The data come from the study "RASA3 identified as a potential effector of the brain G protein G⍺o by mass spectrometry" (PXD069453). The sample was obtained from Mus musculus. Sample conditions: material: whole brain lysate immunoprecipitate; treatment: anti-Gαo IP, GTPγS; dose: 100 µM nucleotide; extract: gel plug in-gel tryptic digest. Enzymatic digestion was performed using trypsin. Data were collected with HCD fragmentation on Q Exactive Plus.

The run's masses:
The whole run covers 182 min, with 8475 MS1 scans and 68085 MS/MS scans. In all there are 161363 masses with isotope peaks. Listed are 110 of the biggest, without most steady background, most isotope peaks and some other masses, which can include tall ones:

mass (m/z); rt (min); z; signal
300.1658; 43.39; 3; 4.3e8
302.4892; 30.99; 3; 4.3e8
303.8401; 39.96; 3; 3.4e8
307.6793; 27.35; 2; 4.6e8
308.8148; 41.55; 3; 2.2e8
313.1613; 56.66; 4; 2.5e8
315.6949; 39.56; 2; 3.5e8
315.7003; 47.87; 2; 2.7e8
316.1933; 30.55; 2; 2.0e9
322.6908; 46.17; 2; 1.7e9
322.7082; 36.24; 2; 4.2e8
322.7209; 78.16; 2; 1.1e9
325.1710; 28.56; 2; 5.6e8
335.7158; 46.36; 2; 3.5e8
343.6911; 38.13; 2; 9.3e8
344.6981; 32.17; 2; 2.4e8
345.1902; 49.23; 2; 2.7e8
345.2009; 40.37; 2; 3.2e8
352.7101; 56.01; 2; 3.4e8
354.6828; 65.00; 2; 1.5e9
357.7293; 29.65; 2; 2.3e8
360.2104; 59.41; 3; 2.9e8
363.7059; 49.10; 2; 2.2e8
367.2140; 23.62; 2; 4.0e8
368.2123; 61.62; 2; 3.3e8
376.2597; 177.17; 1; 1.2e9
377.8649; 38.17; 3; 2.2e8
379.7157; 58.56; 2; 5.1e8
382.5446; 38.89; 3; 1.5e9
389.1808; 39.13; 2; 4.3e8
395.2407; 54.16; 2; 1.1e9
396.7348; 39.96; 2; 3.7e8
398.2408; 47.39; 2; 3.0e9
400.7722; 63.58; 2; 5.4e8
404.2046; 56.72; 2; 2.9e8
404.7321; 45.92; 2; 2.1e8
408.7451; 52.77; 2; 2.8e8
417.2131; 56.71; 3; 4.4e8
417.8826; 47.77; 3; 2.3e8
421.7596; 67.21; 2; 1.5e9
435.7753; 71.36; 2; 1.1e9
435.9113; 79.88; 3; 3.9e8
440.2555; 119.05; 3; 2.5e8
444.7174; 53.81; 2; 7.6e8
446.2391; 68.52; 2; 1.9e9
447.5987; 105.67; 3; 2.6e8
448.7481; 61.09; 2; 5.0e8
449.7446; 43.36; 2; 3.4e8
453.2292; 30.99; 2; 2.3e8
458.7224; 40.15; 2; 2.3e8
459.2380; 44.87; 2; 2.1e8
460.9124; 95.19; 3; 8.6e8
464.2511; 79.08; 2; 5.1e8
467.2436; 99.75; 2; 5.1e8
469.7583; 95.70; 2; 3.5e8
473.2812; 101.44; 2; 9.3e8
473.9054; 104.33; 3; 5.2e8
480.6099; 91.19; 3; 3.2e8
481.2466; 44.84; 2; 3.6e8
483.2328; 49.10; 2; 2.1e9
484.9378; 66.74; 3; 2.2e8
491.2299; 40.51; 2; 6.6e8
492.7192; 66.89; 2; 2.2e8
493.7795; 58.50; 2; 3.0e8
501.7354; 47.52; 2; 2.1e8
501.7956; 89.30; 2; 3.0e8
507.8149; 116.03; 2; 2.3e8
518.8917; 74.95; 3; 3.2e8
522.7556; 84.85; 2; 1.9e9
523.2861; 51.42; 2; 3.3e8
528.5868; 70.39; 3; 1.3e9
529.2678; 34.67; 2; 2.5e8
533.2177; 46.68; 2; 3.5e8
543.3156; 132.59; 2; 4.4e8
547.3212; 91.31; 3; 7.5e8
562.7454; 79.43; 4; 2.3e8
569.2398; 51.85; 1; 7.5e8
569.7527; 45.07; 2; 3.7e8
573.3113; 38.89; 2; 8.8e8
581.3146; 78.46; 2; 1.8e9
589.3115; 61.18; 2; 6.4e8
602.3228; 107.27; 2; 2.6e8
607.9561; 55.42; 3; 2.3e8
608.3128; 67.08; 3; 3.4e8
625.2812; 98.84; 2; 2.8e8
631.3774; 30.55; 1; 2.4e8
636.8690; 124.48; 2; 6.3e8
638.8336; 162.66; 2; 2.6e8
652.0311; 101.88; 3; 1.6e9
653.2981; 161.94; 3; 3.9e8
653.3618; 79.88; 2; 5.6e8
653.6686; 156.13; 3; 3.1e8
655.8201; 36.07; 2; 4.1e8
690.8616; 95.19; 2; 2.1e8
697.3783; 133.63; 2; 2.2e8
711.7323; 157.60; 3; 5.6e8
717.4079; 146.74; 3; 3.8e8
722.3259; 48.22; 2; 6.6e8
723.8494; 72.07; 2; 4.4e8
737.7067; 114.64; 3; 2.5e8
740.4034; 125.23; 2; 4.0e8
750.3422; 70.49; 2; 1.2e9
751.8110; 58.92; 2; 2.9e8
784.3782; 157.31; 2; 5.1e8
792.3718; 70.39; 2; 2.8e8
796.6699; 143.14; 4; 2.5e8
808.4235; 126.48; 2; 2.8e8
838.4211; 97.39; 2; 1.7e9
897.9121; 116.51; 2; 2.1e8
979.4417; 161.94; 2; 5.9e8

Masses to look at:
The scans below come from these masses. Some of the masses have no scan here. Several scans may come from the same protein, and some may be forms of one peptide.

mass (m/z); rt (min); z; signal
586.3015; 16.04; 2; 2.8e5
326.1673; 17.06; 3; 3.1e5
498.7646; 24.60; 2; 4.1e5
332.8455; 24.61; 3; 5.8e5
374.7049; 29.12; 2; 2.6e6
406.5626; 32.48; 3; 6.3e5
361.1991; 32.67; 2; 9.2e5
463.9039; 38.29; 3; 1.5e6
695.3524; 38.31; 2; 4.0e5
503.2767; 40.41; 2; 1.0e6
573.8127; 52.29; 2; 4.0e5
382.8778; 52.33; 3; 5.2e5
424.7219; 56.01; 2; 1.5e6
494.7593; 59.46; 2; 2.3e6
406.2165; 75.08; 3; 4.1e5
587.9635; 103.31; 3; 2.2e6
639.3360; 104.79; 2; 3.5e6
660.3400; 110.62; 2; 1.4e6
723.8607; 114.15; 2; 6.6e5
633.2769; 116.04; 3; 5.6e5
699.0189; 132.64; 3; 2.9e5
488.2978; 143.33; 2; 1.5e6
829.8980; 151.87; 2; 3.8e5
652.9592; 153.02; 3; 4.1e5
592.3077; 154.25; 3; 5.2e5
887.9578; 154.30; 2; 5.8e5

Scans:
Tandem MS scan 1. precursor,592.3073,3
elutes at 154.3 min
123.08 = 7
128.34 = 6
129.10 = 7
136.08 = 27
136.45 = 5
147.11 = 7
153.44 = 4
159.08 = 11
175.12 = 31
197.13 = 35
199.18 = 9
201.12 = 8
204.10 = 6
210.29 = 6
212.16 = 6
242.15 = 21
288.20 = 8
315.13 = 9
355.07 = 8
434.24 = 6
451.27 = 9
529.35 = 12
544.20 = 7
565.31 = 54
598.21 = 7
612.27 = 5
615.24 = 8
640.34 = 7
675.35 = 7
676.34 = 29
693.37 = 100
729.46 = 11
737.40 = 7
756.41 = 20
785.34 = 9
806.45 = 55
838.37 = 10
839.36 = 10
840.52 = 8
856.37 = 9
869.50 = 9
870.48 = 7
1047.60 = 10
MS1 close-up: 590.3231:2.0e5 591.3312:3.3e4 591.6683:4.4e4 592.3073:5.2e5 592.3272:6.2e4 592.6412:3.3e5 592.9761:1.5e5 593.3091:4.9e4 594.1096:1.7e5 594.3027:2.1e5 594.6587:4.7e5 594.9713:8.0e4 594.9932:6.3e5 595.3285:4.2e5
Fragment annotation: 136.08 [Imm-Y]; 175.12 [y1]; 242.15 [int. IQ]; 288.20 [y2]; 315.13 [int. NEA]; 434.24 [y3-NH3]; 451.27 [y3]; 544.20 [b6]; 565.31 [y4]; 598.21 [b7-NH3]; 615.24 [b7]; 676.34 [y5-NH3]; 693.37 [y5]; 785.34 [b9]; 806.45 [y6]; 838.37 [b10-H2O]; 839.36 [b10-NH3]; 1047.60 [y9]
Candidates:
- AGDGNEAIGALIQNYIR [99%]

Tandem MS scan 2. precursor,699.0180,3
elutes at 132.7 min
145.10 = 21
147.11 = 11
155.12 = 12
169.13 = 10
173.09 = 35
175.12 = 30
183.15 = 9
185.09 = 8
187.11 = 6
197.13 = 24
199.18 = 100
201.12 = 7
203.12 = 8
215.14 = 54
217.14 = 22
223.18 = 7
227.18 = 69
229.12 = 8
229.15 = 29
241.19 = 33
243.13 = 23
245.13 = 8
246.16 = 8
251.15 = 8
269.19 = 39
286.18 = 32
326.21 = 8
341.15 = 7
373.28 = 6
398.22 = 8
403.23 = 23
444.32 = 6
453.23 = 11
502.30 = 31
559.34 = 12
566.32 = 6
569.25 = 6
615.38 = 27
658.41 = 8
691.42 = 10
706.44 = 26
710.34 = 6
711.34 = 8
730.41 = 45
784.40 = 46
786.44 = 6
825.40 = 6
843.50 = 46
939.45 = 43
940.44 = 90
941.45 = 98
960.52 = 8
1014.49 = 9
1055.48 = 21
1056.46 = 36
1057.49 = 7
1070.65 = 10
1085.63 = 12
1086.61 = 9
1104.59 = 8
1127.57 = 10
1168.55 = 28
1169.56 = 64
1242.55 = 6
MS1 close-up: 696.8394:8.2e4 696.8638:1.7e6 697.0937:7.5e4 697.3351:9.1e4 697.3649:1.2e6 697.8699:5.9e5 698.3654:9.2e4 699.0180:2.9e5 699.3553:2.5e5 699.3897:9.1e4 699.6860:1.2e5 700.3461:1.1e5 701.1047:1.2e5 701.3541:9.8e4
Fragment annotation: 145.10 [a2]; 147.11 [y1]; 173.09 [b2]; 286.18 [b3]; 373.28 [y3]; 444.32 [y4]; 559.34 [y5]; 658.41 [y6]; 1104.59 [y11]
Candidates:
- TALMLAC[Carbamidomethyl]ETGSSNTVDALIK [90%]

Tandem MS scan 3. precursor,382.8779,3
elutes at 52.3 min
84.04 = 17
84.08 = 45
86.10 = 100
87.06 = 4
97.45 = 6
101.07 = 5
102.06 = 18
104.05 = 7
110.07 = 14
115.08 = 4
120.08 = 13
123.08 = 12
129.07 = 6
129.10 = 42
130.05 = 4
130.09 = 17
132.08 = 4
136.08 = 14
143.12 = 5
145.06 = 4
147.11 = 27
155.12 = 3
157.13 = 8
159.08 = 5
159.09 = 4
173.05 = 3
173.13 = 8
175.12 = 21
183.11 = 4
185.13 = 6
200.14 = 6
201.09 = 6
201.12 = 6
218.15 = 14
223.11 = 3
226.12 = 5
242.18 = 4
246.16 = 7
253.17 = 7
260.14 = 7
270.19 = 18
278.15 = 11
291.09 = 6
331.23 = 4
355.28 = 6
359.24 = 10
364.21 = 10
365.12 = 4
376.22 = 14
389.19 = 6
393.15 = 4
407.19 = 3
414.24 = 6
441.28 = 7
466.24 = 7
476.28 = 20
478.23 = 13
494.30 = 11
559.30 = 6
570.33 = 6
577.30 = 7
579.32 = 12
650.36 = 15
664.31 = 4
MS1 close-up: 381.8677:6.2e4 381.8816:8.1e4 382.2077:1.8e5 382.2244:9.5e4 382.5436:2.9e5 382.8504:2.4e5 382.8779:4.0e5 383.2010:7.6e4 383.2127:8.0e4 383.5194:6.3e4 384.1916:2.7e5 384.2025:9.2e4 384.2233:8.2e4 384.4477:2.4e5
Fragment annotation: 84.04 [Imm-E-H2O]; 84.08 [Imm-K-NH3]; 86.10 [Imm-L/I]; 101.07 [Imm-Q]; 102.06 [Imm-E]; 104.05 [Imm-M]; 129.10 [y1-H2O]; 130.09 [y1-NH3]; 147.11 [y1]; 242.18 [b2]; 260.14 [y2-H2O]; 278.15 [y2]; 389.19 [y3-H2O]; 407.19 [y3]; 441.28 [b4]; 478.23 [y4]; 559.30 [y5-H2O]; 570.33 [b5]; 577.30 [y5]
Candidates:
- KLQAEVAEMK [99%]

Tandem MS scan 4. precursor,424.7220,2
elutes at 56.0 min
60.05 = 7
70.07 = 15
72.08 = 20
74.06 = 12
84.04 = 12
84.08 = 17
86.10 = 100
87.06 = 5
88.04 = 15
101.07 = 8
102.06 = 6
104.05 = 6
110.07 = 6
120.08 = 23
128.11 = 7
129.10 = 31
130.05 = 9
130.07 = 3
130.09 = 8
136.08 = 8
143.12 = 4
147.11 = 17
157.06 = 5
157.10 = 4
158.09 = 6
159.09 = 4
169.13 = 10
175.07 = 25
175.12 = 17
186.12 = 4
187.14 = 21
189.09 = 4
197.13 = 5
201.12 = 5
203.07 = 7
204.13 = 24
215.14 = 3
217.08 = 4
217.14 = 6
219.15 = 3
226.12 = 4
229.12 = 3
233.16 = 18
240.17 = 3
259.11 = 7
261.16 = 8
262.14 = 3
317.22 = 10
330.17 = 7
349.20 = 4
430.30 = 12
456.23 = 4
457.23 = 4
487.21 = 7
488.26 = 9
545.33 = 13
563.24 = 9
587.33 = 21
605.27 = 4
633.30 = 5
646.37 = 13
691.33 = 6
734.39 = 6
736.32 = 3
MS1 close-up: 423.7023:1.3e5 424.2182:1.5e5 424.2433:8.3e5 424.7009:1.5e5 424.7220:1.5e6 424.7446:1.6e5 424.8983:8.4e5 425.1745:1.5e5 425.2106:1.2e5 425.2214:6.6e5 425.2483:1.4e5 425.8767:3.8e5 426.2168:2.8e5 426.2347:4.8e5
Fragment annotation: 60.05 [Imm-S]; 74.06 [Imm-T]; 84.08 [Imm-K-NH3]; 86.10 [Imm-L/I]; 88.04 [a1]; 129.10 [y1-H2O]; 130.09 [y1-NH3]; 147.11 [y1]; 175.07 [a2]; 186.12 [y2-H2O]; 203.07 [b2]; 204.13 [y2]; 317.22 [y3]; 330.17 [int. TDL]; 430.30 [y4]; 545.33 [y5]; 646.37 [y6]
Candidates:
- DSTDLLGK [99%]

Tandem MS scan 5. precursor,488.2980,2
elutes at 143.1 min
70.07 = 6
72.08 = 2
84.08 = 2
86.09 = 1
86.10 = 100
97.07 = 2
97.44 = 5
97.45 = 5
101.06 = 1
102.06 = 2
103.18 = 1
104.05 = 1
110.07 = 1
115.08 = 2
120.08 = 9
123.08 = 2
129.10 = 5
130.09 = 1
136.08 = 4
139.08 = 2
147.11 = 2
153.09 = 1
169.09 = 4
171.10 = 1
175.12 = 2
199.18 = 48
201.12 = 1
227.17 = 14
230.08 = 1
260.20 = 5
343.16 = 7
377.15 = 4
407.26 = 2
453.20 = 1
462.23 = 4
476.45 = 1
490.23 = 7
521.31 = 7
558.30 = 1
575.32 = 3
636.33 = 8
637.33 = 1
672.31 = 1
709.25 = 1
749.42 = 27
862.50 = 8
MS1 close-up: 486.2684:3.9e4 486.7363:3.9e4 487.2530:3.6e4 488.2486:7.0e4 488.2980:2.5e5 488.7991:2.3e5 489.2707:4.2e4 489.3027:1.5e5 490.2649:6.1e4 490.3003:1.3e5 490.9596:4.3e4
Fragment annotation: 84.08 [Imm-K-NH3]; 86.10 [Imm-L/I]; 120.08 [Imm-F]; 129.10 [y1-H2O]; 130.09 [y1-NH3]; 147.11 [y1]; 199.18 [a2]; 227.17 [b2]; 230.08 [int. DN]; 260.20 [y2]; 343.16 [int. LDN]; 377.15 [int. DNF]; 407.26 [y3]; 490.23 [int. LDNF]; 521.31 [y4]; 636.33 [y5]; 749.42 [y6]; 862.50 [y7]
Candidates:
- LLLDNFLK [99%]

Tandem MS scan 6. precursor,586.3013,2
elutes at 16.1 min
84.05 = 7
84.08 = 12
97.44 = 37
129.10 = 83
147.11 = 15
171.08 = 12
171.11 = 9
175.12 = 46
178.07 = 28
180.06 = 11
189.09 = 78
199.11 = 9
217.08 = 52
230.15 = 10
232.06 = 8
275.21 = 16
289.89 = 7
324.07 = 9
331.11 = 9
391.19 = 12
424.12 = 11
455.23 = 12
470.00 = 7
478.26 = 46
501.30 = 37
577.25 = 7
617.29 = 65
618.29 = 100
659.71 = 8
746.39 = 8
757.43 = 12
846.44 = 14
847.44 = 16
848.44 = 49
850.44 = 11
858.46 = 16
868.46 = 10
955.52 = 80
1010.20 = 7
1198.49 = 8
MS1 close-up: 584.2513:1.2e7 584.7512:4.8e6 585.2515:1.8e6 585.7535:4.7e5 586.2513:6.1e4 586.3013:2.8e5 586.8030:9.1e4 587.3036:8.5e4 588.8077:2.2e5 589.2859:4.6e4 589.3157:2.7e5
Fragment annotation: 84.05 [Imm-E-H2O]; 84.08 [Imm-K-NH3]; 129.10 [y1-H2O]; 147.11 [y1]; 189.09 [a2]; 217.08 [b2]; 275.21 [y2]; 455.23 [int. PTQQ]; 478.26 [y8++]; 501.30 [y4]; 757.43 [y6]; 858.46 [y7]; 955.52 [y8]
Candidates:
- SEPTQQPEKK [99%]

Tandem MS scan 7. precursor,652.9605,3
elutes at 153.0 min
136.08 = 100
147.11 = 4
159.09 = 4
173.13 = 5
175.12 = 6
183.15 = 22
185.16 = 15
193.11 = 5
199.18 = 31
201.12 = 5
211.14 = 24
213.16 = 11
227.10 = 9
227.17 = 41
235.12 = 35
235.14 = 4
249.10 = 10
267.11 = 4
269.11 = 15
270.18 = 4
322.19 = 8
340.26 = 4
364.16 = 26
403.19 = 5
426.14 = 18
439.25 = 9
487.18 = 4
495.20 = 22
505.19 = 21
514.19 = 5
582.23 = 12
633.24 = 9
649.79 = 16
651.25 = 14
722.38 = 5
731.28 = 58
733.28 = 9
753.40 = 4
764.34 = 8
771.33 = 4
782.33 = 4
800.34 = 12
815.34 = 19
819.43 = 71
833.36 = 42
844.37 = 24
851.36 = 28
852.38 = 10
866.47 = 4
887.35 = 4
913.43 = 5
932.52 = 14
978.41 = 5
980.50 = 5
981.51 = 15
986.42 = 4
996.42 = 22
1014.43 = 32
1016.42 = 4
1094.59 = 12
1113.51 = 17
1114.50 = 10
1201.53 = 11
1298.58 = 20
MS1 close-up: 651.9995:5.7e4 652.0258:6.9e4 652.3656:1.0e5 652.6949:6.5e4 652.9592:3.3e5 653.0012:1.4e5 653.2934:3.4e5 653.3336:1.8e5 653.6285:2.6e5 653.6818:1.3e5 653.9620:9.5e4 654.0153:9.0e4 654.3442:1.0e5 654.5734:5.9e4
Fragment annotation: 136.08 [Imm-Y]; 159.09 [Imm-W]; 173.13 [int. IS-CO]; 183.15 [int. LP-CO]; 185.16 [int. VL-CO]; 201.12 [int. IS]; 211.14 [int. LP]; 213.16 [int. VL]; 227.10 [int. PE]; 235.12 [b2]; 249.10 [int. EH-H2O]; 267.11 [int. EH]; 269.11 [int. HM]; 364.16 [int. PEH]; 403.19 [b3-H2O]; 439.25 [int. VLPE]; 487.18 [y4-H2O]; 495.20 [int. PEHM]; 505.19 [y4]; 514.19 [int. PWDD]; 582.23 [int. PEHMS]; 633.24 [b5-H2O]; 651.25 [b5]; 731.28 [y6]; 764.34 [b6]; 833.36 [b7-H2O]; 844.37 [y7]; 851.36 [b7]; 996.42 [b8-H2O]; 1014.43 [b8]; 1113.51 [b9]
Candidates:
- HPWDDISYVLPEHMSM [99%]

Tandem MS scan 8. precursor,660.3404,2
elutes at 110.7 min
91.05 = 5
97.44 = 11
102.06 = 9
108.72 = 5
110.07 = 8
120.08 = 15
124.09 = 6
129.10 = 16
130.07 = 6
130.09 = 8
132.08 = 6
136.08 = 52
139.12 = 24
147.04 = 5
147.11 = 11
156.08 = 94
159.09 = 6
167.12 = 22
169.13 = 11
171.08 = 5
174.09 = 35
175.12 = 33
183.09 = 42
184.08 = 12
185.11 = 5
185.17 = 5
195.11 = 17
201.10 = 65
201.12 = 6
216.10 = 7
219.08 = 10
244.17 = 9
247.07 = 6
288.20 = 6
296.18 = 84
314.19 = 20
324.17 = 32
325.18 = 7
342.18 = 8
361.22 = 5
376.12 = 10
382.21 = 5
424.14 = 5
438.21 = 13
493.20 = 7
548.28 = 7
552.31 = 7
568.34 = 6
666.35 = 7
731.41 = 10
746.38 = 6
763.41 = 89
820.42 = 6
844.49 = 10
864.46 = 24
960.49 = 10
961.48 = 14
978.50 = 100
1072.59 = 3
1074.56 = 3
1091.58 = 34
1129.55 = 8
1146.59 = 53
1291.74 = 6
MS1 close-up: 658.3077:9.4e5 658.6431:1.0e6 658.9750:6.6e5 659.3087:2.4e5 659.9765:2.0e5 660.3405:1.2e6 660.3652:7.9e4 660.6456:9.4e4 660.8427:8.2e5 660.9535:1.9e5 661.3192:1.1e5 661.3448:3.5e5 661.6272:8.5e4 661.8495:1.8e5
Fragment annotation: 136.08 [Imm-Y]; 159.09 [Imm-W]; 175.12 [y1]; 201.10 [a1]; 216.10 [int. NT]; 288.20 [y2]; 314.19 [a2]; 324.17 [b2-H2O]; 342.18 [b2]; 382.21 [y6++]; 438.21 [b3-H2O]; 552.31 [y4]; 666.35 [y5]; 746.38 [y6-NH3]; 763.41 [y6]; 864.46 [y7]; 960.49 [y8-H2O]; 961.48 [y8-NH3]; 978.50 [y8]; 1074.56 [y9-NH3]; 1091.58 [y9]
Candidates:
- [Acetyl]-WLNTPNTYLR [85%]

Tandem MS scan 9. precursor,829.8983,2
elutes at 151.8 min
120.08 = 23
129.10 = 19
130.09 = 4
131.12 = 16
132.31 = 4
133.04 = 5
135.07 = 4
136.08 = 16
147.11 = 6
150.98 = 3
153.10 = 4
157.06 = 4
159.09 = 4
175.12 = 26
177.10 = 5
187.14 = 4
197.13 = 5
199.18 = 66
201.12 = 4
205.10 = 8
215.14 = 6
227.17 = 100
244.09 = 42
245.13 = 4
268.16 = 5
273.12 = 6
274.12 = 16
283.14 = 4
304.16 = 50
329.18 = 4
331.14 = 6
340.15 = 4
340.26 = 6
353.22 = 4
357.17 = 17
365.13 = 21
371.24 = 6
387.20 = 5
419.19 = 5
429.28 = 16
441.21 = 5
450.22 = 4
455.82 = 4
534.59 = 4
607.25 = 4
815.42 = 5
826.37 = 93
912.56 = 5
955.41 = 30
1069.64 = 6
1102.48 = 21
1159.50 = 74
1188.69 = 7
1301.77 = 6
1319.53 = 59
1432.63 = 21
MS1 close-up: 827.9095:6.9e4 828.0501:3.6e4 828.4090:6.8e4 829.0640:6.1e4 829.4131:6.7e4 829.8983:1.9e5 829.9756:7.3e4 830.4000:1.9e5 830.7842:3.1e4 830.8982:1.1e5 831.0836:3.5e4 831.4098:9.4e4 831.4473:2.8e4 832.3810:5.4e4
Fragment annotation: 120.08 [Imm-F]; 133.04 [Imm-C(cam)]; 136.08 [Imm-Y]; 175.12 [y1]; 177.10 [int. GF-CO]; 199.18 [a2]; 205.10 [int. GF]; 227.17 [b2]; 245.13 [int. PF]; 274.12 [int. LC[Carbamidomethyl]]; 304.16 [y2]; 331.14 [int. LC[Carbamidomethyl]G]; 340.26 [b3]; 365.13 [int. C[Carbamidomethyl]GF]; 387.20 [int. LLC[Carbamidomethyl]]; 419.19 [y3]; 826.37 [y6]; 955.41 [y7]; 1102.48 [y8]; 1159.50 [y9]; 1319.53 [y10]; 1432.63 [y11]
Candidates:
- ILLC[Carbamidomethyl]GFEPFYDER [99%]

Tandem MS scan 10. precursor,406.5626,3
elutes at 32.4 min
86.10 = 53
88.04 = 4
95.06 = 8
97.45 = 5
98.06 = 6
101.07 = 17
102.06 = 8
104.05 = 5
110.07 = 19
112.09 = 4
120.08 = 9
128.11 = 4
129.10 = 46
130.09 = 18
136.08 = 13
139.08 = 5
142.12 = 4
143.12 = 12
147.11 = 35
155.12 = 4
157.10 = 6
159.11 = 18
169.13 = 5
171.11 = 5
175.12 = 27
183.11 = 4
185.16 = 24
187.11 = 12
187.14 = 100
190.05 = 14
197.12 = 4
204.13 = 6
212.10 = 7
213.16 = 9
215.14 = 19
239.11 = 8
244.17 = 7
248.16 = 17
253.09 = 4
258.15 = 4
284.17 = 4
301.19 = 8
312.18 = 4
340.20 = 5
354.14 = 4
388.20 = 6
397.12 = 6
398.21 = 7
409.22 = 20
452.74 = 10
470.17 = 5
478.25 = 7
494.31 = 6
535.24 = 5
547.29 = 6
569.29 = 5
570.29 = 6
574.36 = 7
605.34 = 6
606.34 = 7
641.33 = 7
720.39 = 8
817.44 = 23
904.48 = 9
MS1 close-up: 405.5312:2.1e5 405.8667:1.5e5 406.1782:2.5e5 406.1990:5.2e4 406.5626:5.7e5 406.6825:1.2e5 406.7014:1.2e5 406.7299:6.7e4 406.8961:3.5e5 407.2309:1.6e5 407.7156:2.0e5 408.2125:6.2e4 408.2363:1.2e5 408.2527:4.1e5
Fragment annotation: 86.10 [Imm-L/I]; 102.06 [Imm-E]; 129.10 [y1-H2O]; 130.09 [y1-NH3]; 147.11 [y1]; 159.11 [int. VS-CO]; 185.16 [int. LV-CO]; 187.11 [int. VS]; 187.14 [a2]; 212.10 [int. PN]; 213.16 [int. LV]; 215.14 [b2]; 248.16 [y2]; 340.20 [int. PNK]; 409.22 [y7++]; 452.74 [y8++]; 478.25 [y4]; 606.34 [y5]; 720.39 [y6]; 817.44 [y7]; 904.48 [y8]
Candidates:
- TLVSPNKTETK [99%]

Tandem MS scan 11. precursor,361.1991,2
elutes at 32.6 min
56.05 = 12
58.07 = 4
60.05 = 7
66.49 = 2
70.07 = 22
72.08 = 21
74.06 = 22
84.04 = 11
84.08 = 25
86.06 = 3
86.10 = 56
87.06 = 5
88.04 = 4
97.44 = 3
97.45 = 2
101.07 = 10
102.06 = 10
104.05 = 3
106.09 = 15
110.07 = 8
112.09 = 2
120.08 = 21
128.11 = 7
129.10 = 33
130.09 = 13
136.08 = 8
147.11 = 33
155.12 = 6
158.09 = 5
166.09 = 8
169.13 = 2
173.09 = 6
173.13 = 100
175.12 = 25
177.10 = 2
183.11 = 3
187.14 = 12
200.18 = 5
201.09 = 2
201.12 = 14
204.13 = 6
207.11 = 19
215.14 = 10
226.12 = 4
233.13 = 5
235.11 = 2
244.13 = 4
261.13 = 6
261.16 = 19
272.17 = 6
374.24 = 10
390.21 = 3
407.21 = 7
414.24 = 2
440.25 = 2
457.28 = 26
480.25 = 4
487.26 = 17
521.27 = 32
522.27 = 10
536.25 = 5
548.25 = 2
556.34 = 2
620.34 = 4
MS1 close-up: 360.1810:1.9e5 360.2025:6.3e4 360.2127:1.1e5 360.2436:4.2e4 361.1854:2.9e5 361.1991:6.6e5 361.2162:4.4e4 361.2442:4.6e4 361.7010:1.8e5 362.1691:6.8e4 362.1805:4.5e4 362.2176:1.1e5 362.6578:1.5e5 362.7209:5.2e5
Fragment annotation: 72.08 [Imm-V]; 74.06 [a1]; 84.08 [Imm-K-NH3]; 86.10 [Imm-L/I]; 104.05 [Imm-M]; 129.10 [y1-H2O]; 130.09 [y1-NH3]; 147.11 [y1]; 173.13 [a2]; 183.11 [b2-H2O]; 201.12 [b2]; 204.13 [y2]; 233.13 [int. M[Oxidation]I-CO]; 261.13 [int. M[Oxidation]I]; 261.16 [y3]; 374.24 [y4]; 457.28 [y5-CH4SO]; 521.27 [y5]; 556.34 [y6-CH4SO]; 620.34 [y6]
Candidates:
- TVM[Oxidation]IGGK [99%]

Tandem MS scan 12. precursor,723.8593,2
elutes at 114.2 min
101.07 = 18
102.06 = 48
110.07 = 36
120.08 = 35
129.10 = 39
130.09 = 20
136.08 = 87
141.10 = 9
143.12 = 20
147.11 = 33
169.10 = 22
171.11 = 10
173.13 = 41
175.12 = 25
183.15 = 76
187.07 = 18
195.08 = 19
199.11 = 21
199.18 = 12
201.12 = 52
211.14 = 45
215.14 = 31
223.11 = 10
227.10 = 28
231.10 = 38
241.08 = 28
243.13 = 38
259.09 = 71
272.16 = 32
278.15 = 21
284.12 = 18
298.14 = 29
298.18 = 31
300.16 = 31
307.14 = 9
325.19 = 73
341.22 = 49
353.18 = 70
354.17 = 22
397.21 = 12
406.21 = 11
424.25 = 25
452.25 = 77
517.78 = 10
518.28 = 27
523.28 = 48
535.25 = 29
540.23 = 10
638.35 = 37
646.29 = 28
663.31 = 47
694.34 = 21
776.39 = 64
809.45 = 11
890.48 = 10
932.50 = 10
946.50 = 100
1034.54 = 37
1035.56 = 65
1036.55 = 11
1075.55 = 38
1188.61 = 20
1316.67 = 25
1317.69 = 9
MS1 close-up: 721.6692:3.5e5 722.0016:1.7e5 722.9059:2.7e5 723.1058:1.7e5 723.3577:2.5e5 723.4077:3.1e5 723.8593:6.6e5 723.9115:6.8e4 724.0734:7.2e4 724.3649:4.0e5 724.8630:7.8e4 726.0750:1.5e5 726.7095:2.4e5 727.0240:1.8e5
Fragment annotation: 101.07 [Imm-Q]; 102.06 [a1]; 129.10 [y1-H2O]; 130.09 [y1-NH3]; 147.11 [y1]; 231.10 [a2]; 241.08 [b2-H2O]; 259.09 [b2]; 278.15 [y2]; 300.16 [int. LEG]; 354.17 [b3-H2O]; 406.21 [y3]; 535.25 [y4]; 540.23 [b5-H2O]; 646.29 [y5-NH3]; 663.31 [y5]; 776.39 [y6]; 946.50 [y8]; 1075.55 [y9]; 1317.69 [y11]
Candidates:
- EELEGLIQEQMK [99%]

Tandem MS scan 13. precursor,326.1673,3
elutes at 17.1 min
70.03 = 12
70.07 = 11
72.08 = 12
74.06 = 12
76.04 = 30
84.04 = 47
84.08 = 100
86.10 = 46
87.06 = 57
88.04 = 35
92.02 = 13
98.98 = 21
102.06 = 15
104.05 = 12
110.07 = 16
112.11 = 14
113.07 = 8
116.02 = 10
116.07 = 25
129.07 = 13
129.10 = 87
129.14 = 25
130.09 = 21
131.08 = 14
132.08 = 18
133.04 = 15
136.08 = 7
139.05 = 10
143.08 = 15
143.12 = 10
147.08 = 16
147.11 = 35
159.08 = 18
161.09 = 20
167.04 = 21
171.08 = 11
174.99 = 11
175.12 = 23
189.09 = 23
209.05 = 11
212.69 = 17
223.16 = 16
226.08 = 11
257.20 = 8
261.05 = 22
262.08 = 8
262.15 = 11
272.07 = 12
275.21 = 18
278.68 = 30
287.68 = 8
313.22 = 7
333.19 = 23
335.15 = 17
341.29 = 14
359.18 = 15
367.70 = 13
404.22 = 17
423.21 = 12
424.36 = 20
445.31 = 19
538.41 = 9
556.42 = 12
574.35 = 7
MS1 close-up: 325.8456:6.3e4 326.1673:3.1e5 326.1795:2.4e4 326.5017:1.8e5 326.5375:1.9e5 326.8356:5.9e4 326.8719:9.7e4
Fragment annotation: 74.06 [y1++]; 84.04 [Imm-E-H2O]; 84.08 [Imm-K-NH3]; 86.10 [Imm-L/I]; 87.06 [a1]; 102.06 [Imm-E]; 129.10 [y1-H2O]; 130.09 [y1-NH3]; 133.04 [Imm-C(cam)]; 147.11 [y1]; 223.16 [y4++]; 226.08 [b2-NH3]; 257.20 [y2-H2O]; 275.21 [y2]; 278.68 [y5-H2O++]; 287.68 [y5++]; 359.18 [y6-NH3++]; 367.70 [y6++]; 423.21 [y7-NH3++]; 445.31 [y4]; 574.35 [y5]
Candidates:
- NQC[Carbamidomethyl]EGIKK [99%]

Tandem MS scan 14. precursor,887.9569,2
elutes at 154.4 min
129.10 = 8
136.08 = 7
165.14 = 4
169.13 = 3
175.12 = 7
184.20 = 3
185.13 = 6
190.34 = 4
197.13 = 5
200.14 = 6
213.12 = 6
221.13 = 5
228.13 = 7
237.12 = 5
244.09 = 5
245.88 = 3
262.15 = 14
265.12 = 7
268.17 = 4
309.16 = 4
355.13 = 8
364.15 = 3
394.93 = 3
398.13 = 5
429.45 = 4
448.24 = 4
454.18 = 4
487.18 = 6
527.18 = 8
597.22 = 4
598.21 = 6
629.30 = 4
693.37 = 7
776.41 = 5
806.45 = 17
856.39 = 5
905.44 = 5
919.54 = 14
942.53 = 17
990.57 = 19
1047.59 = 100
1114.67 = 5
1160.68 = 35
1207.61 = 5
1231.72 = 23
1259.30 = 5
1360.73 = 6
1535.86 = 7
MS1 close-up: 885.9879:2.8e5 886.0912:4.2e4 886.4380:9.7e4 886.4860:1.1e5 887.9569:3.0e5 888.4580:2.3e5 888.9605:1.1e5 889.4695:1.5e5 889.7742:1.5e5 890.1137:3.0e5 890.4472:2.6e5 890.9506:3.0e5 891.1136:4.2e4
Same neutral mass as scan 1, in a different charge state and at about the same time. Shared peaks include that scan's y1, y5, y6 and y9.
Fragment annotation: 136.08 [Imm-Y]; 175.12 [y1]; 185.13 [int. AI]; 244.09 [b3]; 398.13 [b5-NH3]; 527.18 [b6-NH3]; 597.22 [b7-H2O]; 598.21 [b7-NH3]; 693.37 [y5]; 806.45 [y6]; 856.39 [b10]; 919.54 [y7]; 990.57 [y8]; 1047.59 [y9]; 1160.68 [y10]; 1231.72 [y11]
Candidates:
- AGDGNEAIGALIQNYIR [99%]

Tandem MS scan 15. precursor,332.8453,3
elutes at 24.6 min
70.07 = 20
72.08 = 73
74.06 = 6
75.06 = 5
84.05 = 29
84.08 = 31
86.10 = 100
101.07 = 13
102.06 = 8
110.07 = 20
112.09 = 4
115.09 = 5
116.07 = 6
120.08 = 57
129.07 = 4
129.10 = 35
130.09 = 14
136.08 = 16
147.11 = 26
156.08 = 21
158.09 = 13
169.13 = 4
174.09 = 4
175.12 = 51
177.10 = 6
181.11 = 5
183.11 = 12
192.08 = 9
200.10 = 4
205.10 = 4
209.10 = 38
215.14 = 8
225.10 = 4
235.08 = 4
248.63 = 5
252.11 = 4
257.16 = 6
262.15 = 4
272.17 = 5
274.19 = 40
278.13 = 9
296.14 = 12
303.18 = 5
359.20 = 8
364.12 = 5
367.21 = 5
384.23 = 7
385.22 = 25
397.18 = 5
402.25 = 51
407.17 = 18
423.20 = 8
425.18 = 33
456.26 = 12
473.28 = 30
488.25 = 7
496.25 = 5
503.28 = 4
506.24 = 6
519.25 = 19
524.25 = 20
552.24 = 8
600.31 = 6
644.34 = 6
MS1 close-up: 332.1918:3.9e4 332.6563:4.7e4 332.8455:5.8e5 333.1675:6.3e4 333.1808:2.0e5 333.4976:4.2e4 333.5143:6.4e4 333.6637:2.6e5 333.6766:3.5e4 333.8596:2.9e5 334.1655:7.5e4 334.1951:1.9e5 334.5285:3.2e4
Fragment annotation: 72.08 [Imm-V]; 84.05 [Imm-E-H2O]; 101.07 [Imm-Q]; 102.06 [Imm-E]; 110.07 [Imm-H]; 112.09 [Imm-R-NH3]; 158.09 [y1-NH3]; 175.12 [y1]; 181.11 [a2]; 200.10 [int. AQ]; 209.10 [b2]; 225.10 [int. HS]; 257.16 [y2-NH3]; 274.19 [y2]; 278.13 [b3-H2O]; 296.14 [b3]; 384.23 [y3-H2O]; 385.22 [y3-NH3]; 397.18 [a4]; 402.25 [y3]; 407.17 [b4-H2O]; 425.18 [b4]; 456.26 [y4-NH3]; 473.28 [y4]; 496.25 [a5]; 506.24 [b5-H2O]; 524.25 [b5]
Candidates:
- AHSEVAQVR [99%]

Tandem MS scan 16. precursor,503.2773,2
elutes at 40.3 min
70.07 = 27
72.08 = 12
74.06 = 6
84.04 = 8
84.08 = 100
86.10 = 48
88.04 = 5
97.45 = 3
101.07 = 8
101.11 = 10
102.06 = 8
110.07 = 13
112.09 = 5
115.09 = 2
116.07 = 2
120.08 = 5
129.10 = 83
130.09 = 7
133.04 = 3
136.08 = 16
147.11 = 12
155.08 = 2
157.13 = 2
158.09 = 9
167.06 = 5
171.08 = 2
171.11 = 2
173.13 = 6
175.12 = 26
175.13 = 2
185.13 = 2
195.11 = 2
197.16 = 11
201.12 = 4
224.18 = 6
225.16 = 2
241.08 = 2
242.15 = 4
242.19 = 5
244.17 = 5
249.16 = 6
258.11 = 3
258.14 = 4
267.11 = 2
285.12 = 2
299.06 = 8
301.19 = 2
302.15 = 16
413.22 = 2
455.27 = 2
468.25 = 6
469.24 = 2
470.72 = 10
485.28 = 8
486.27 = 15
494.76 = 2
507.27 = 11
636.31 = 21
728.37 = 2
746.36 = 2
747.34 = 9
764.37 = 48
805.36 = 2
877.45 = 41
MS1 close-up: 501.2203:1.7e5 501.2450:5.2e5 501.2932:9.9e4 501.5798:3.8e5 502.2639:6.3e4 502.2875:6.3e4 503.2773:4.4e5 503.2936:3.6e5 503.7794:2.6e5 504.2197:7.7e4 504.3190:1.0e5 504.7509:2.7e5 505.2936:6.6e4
Fragment annotation: 84.04 [Imm-E-H2O]; 84.08 [Imm-K-NH3]; 86.10 [Imm-L/I]; 101.07 [Imm-Q]; 101.11 [a1]; 102.06 [Imm-E]; 112.09 [Imm-R-NH3]; 120.08 [Imm-F]; 158.09 [y1-NH3]; 175.12 [y1]; 224.18 [b2-H2O]; 225.16 [b2-NH3]; 242.19 [b2]; 494.76 [prec-NH3++]; 507.27 [y4]; 636.31 [y5]; 746.36 [y6-H2O]; 747.34 [y6-NH3]; 764.37 [y6]; 877.45 [y7]
Candidates:
- KLQEFNAR [99%]

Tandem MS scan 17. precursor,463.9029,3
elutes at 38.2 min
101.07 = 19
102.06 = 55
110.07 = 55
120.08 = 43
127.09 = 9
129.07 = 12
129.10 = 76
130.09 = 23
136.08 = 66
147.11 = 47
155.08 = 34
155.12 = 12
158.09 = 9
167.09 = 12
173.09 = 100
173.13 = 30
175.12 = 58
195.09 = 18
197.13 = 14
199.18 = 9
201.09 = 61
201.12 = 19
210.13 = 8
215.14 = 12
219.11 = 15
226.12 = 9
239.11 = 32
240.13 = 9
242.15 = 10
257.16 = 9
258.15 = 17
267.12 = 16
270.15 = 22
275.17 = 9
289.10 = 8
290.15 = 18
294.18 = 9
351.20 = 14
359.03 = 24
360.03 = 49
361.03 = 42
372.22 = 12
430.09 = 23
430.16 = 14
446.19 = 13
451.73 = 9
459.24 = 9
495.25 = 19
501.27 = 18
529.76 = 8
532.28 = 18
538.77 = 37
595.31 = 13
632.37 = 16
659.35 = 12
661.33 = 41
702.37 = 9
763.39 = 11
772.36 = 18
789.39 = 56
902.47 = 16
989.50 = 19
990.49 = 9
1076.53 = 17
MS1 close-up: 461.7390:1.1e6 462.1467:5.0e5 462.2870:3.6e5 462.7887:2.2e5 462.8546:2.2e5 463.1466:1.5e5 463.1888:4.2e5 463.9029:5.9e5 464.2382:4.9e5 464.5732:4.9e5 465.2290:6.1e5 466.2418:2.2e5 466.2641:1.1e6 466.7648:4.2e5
Fragment annotation: 101.07 [Imm-Q]; 102.06 [Imm-E]; 158.09 [y1-NH3]; 173.09 [a2]; 175.12 [y1]; 201.09 [b2]; 290.15 [y2]; 451.73 [y7++]; 495.25 [y8++]; 529.76 [y9-H2O++]; 532.28 [y4]; 538.77 [y9++]; 595.31 [y10++]; 661.33 [y5]; 772.36 [y6-NH3]; 789.39 [y6]; 902.47 [y7]; 989.50 [y8]; 1076.53 [y9]
Candidates:
- AEISSIQENKDR [99%]

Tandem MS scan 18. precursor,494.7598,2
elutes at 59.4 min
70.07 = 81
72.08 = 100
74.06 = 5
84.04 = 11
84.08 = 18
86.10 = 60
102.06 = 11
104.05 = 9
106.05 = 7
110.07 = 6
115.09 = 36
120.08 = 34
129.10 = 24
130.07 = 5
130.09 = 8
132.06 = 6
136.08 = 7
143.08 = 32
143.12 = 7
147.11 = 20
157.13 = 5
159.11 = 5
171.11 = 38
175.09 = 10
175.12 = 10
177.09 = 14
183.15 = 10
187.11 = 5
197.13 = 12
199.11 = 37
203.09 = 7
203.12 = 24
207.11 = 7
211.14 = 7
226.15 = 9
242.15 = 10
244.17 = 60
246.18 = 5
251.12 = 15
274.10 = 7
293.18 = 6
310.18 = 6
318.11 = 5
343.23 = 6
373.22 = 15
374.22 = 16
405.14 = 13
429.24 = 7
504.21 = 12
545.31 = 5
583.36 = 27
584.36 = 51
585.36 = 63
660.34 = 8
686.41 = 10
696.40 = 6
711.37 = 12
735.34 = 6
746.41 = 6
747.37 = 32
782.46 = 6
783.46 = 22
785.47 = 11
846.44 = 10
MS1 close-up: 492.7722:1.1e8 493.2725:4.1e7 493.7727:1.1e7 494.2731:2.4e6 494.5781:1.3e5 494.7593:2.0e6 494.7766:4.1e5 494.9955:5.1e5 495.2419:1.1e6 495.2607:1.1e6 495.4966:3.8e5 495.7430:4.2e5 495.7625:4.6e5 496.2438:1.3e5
Fragment annotation: 70.07 [Imm-P]; 72.08 [Imm-V]; 84.08 [Imm-K-NH3]; 104.05 [Imm-M]; 115.09 [a2]; 129.10 [y1-H2O]; 130.09 [y1-NH3]; 143.08 [b2]; 147.11 [y1]; 226.15 [y2-H2O]; 242.15 [b3]; 244.17 [y2]; 274.10 [int. SDA]; 318.11 [int. DAM]; 343.23 [y3]; 405.14 [int. SDAM]; 545.31 [y5]; 660.34 [y6]; 747.37 [y7]; 846.44 [y8]
Candidates:
- AAVSDAMVPK [99%]

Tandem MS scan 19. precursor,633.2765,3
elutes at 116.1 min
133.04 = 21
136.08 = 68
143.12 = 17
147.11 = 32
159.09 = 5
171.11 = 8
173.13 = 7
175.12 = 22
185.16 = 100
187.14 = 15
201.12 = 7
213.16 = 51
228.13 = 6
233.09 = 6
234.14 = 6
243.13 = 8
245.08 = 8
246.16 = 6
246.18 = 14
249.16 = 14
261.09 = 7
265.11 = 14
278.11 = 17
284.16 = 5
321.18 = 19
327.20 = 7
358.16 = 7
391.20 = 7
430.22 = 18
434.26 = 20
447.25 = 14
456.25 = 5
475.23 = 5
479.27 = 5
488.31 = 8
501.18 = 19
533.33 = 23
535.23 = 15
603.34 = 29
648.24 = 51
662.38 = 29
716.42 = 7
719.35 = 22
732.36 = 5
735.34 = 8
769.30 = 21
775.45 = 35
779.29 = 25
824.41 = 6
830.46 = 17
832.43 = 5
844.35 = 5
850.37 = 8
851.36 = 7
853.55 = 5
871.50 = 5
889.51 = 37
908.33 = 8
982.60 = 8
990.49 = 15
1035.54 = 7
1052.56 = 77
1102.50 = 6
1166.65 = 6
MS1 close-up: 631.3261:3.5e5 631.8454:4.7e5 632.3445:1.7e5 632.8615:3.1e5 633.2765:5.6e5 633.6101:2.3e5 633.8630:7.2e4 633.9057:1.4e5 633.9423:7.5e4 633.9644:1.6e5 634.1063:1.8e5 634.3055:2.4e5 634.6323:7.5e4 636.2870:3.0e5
Fragment annotation: 133.04 [Imm-C(cam)]; 147.11 [y1]; 246.18 [y2]; 358.16 [int. LDE]; 488.31 [y4]; 501.18 [b4]; 603.34 [y5]; 648.24 [b5]; 716.42 [y6]; 779.29 [b6]; 830.46 [y7]; 908.33 [b7]; 990.49 [y8]; 1102.50 [y9-NH3]
Candidates:
- HM[Oxidation]SEFMEC[Carbamidomethyl]NLDELVK [99%]

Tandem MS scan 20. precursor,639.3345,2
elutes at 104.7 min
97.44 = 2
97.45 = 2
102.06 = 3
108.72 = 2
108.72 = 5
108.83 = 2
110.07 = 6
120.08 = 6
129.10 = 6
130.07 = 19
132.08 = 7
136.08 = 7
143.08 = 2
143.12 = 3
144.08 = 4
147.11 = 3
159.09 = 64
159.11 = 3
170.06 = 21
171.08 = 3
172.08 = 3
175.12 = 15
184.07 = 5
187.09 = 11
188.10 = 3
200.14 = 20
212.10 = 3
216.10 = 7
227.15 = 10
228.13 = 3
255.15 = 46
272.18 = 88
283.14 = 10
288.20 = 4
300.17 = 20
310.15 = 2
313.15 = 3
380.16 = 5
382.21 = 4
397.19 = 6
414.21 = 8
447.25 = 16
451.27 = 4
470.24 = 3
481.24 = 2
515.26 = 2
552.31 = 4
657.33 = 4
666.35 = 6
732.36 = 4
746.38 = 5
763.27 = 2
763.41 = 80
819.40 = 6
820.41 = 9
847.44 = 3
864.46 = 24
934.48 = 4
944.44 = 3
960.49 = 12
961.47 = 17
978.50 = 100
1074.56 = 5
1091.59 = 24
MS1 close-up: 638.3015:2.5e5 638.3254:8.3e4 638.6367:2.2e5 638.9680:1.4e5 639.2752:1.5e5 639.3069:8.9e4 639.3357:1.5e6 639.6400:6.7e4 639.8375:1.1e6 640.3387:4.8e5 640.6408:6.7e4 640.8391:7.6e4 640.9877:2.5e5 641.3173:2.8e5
Against scan 8, the neutral mass is about 42.01 Da lighter. Recurring here: that scan's y2, y4, y5, y6, y6++, y7, y8 and y9. Moved by the same mass: scan 8's b2 to 300.17.
Fragment annotation: 136.08 [Imm-Y]; 159.09 [Imm-W]; 175.12 [y1]; 188.10 [int. NT-CO]; 212.10 [int. PN]; 216.10 [int. NT]; 228.13 [int. LN]; 272.18 [a2]; 288.20 [y2]; 300.17 [b2]; 313.15 [int. NTP]; 382.21 [y6++]; 397.19 [b3-NH3]; 414.21 [b3]; 451.27 [y3]; 481.24 [y8-NH3++]; 515.26 [b4]; 552.31 [y4]; 666.35 [y5]; 746.38 [y6-NH3]; 763.41 [y6]; 847.44 [y7-NH3]; 864.46 [y7]; 960.49 [y8-H2O]; 961.47 [y8-NH3]; 978.50 [y8]; 1074.56 [y9-NH3]; 1091.59 [y9]
Candidates:
- WLNTPNTYLR [99%]

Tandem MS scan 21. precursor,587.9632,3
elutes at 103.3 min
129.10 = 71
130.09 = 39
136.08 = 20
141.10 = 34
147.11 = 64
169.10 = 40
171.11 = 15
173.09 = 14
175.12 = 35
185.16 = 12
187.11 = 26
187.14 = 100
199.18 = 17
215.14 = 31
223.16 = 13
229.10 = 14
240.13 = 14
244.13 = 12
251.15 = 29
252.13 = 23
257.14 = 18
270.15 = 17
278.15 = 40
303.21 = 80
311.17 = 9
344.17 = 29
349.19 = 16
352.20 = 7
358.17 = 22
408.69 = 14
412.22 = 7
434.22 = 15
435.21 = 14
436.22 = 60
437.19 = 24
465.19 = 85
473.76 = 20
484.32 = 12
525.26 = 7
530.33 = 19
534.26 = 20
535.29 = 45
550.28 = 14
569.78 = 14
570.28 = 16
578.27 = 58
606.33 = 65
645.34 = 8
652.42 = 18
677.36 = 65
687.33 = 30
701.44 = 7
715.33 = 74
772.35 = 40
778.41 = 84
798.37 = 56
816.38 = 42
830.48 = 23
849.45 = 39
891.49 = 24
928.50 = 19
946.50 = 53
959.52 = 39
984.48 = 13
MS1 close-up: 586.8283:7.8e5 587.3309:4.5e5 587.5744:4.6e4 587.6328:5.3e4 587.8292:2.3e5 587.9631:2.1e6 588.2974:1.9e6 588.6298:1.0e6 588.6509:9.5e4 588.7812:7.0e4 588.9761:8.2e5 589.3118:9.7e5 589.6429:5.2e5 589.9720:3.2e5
Fragment annotation: 129.10 [y1-H2O]; 130.09 [y1-NH3]; 141.10 [int. PA-CO]; 147.11 [y1]; 169.10 [int. PA]; 171.11 [int. AV]; 173.09 [int. AT]; 187.11 [int. VS]; 223.16 [int. IH-CO]; 244.13 [int. ATA]; 251.15 [int. IH]; 252.13 [int. TPA-H2O]; 270.15 [int. TPA]; 278.15 [y2]; 349.19 [y3]; 352.20 [int. LHT]; 358.17 [b6++]; 408.69 [b7++]; 412.22 [int. PATAA]; 436.22 [y4]; 465.19 [b4]; 473.76 [y10++]; 534.26 [b10-H2O++]; 535.29 [y5]; 550.28 [a5]; 569.78 [b11-H2O++]; 570.28 [b11-H2O++ isotope]; 578.27 [b5]; 606.33 [y6]; 677.36 [y7]; 715.33 [b6]; 778.41 [y8]; 798.37 [b7-H2O]; 816.38 [b7]; 849.45 [y9]; 928.50 [y10-H2O]; 946.50 [y10]
Candidates:
- C[Pyro-carbamidomethyl]AIHLHTPATAAVSAMK [70%]

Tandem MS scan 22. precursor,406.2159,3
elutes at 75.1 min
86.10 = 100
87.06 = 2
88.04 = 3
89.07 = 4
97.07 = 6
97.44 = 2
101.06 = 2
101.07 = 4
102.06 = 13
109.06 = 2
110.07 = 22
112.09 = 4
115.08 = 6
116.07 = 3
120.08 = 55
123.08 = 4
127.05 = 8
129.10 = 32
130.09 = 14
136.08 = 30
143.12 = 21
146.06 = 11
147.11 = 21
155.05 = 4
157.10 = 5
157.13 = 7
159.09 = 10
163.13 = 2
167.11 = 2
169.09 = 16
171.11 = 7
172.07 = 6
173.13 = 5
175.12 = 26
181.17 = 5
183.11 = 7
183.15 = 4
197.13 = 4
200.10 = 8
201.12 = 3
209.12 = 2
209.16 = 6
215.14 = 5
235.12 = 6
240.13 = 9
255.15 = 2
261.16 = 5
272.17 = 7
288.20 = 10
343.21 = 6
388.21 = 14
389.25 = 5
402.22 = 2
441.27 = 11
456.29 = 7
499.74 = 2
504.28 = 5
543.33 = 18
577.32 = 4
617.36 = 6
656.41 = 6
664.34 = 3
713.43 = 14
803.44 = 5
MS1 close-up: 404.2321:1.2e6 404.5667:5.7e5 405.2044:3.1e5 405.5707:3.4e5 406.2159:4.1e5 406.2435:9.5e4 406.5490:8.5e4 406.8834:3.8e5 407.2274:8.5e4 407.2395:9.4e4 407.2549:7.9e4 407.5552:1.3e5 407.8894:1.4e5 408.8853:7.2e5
Fragment annotation: 86.10 [Imm-L/I]; 87.06 [Imm-N]; 88.04 [Imm-D]; 102.06 [Imm-E]; 129.10 [y1-H2O]; 130.09 [y1-NH3]; 147.11 [y1]; 155.05 [b2-NH3]; 159.09 [Imm-W]; 172.07 [b2]; 261.16 [y2]; 389.25 [y3]; 402.22 [y6++]; 504.28 [y4]; 617.36 [y5]; 803.44 [y6]
Candidates:
- GNLEWLDKNK [99%]

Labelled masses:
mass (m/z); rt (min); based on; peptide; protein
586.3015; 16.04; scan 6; SEPTQQPEKK; Atl1
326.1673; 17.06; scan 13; NQC[Carbamidomethyl]EGIKK; Xpo1
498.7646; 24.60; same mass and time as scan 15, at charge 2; AHSEVAQVR; Rai14
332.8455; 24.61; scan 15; AHSEVAQVR; Rai14
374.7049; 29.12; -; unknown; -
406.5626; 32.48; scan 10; TLVSPNKTETK; Bcas1
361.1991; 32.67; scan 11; TVM[Oxidation]IGGK; Pygb
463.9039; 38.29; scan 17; AEISSIQENKDR; Rai14
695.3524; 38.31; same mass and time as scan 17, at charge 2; AEISSIQENKDR; Rai14
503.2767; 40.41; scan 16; KLQEFNAR; Camk4
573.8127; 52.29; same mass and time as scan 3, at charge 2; KLQAEVAEMK; Kif21b
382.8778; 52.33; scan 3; KLQAEVAEMK; Kif21b
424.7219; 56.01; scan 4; DSTDLLGK; Camk4
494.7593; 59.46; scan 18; AAVSDAMVPK; Rai14
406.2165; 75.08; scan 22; GNLEWLDKNK; Vps25
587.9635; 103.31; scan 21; C[Pyro-carbamidomethyl]AIHLHTPATAAVSAMK (uncertain); Add2, if the peptide is right
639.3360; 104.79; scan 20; WLNTPNTYLR; Add2
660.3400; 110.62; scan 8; [Acetyl]-WLNTPNTYLR; Add2
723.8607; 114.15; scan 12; EELEGLIQEQMK; Add2
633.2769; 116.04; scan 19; HM[Oxidation]SEFMEC[Carbamidomethyl]NLDELVK; Psma1
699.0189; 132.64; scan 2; TALMLAC[Carbamidomethyl]ETGSSNTVDALIK; Rai14
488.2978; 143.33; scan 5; LLLDNFLK; Kif21b
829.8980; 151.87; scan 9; ILLC[Carbamidomethyl]GFEPFYDER; Camk4
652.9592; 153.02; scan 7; HPWDDISYVLPEHMSM; Acly
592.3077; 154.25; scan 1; AGDGNEAIGALIQNYIR; Kif21b
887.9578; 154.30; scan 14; AGDGNEAIGALIQNYIR; Kif21b

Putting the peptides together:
- Scans 1, 3, 5 and 14: 3 peptides of Kinesin-like protein KIF21B (Kif21b, Q9QXL1). These scans cover residues 468-484, 748-757 and 1033-1040 of its 1668 residues.
- Scans 2, 15, 17 and 18: 4 peptides of Ankycorbin (Rai14, Q9EP71). These scans cover residues 187-206, 314-325, 776-785 and 816-824 of its 979 residues.
- Scans 4, 9 and 16: 3 peptides of Calcium/calmodulin-dependent protein kinase type IV (Camk4, P08414). These scans cover residues 229-241, 312-319 and 363-370 of its 469 residues.
- Scans 8, 12 and 20: 2 peptides of Beta-adducin (Add2, Q9QYB8). These scans cover residues 65-76 and 433-442 of its 725 residues. Scan 21 may belong here too.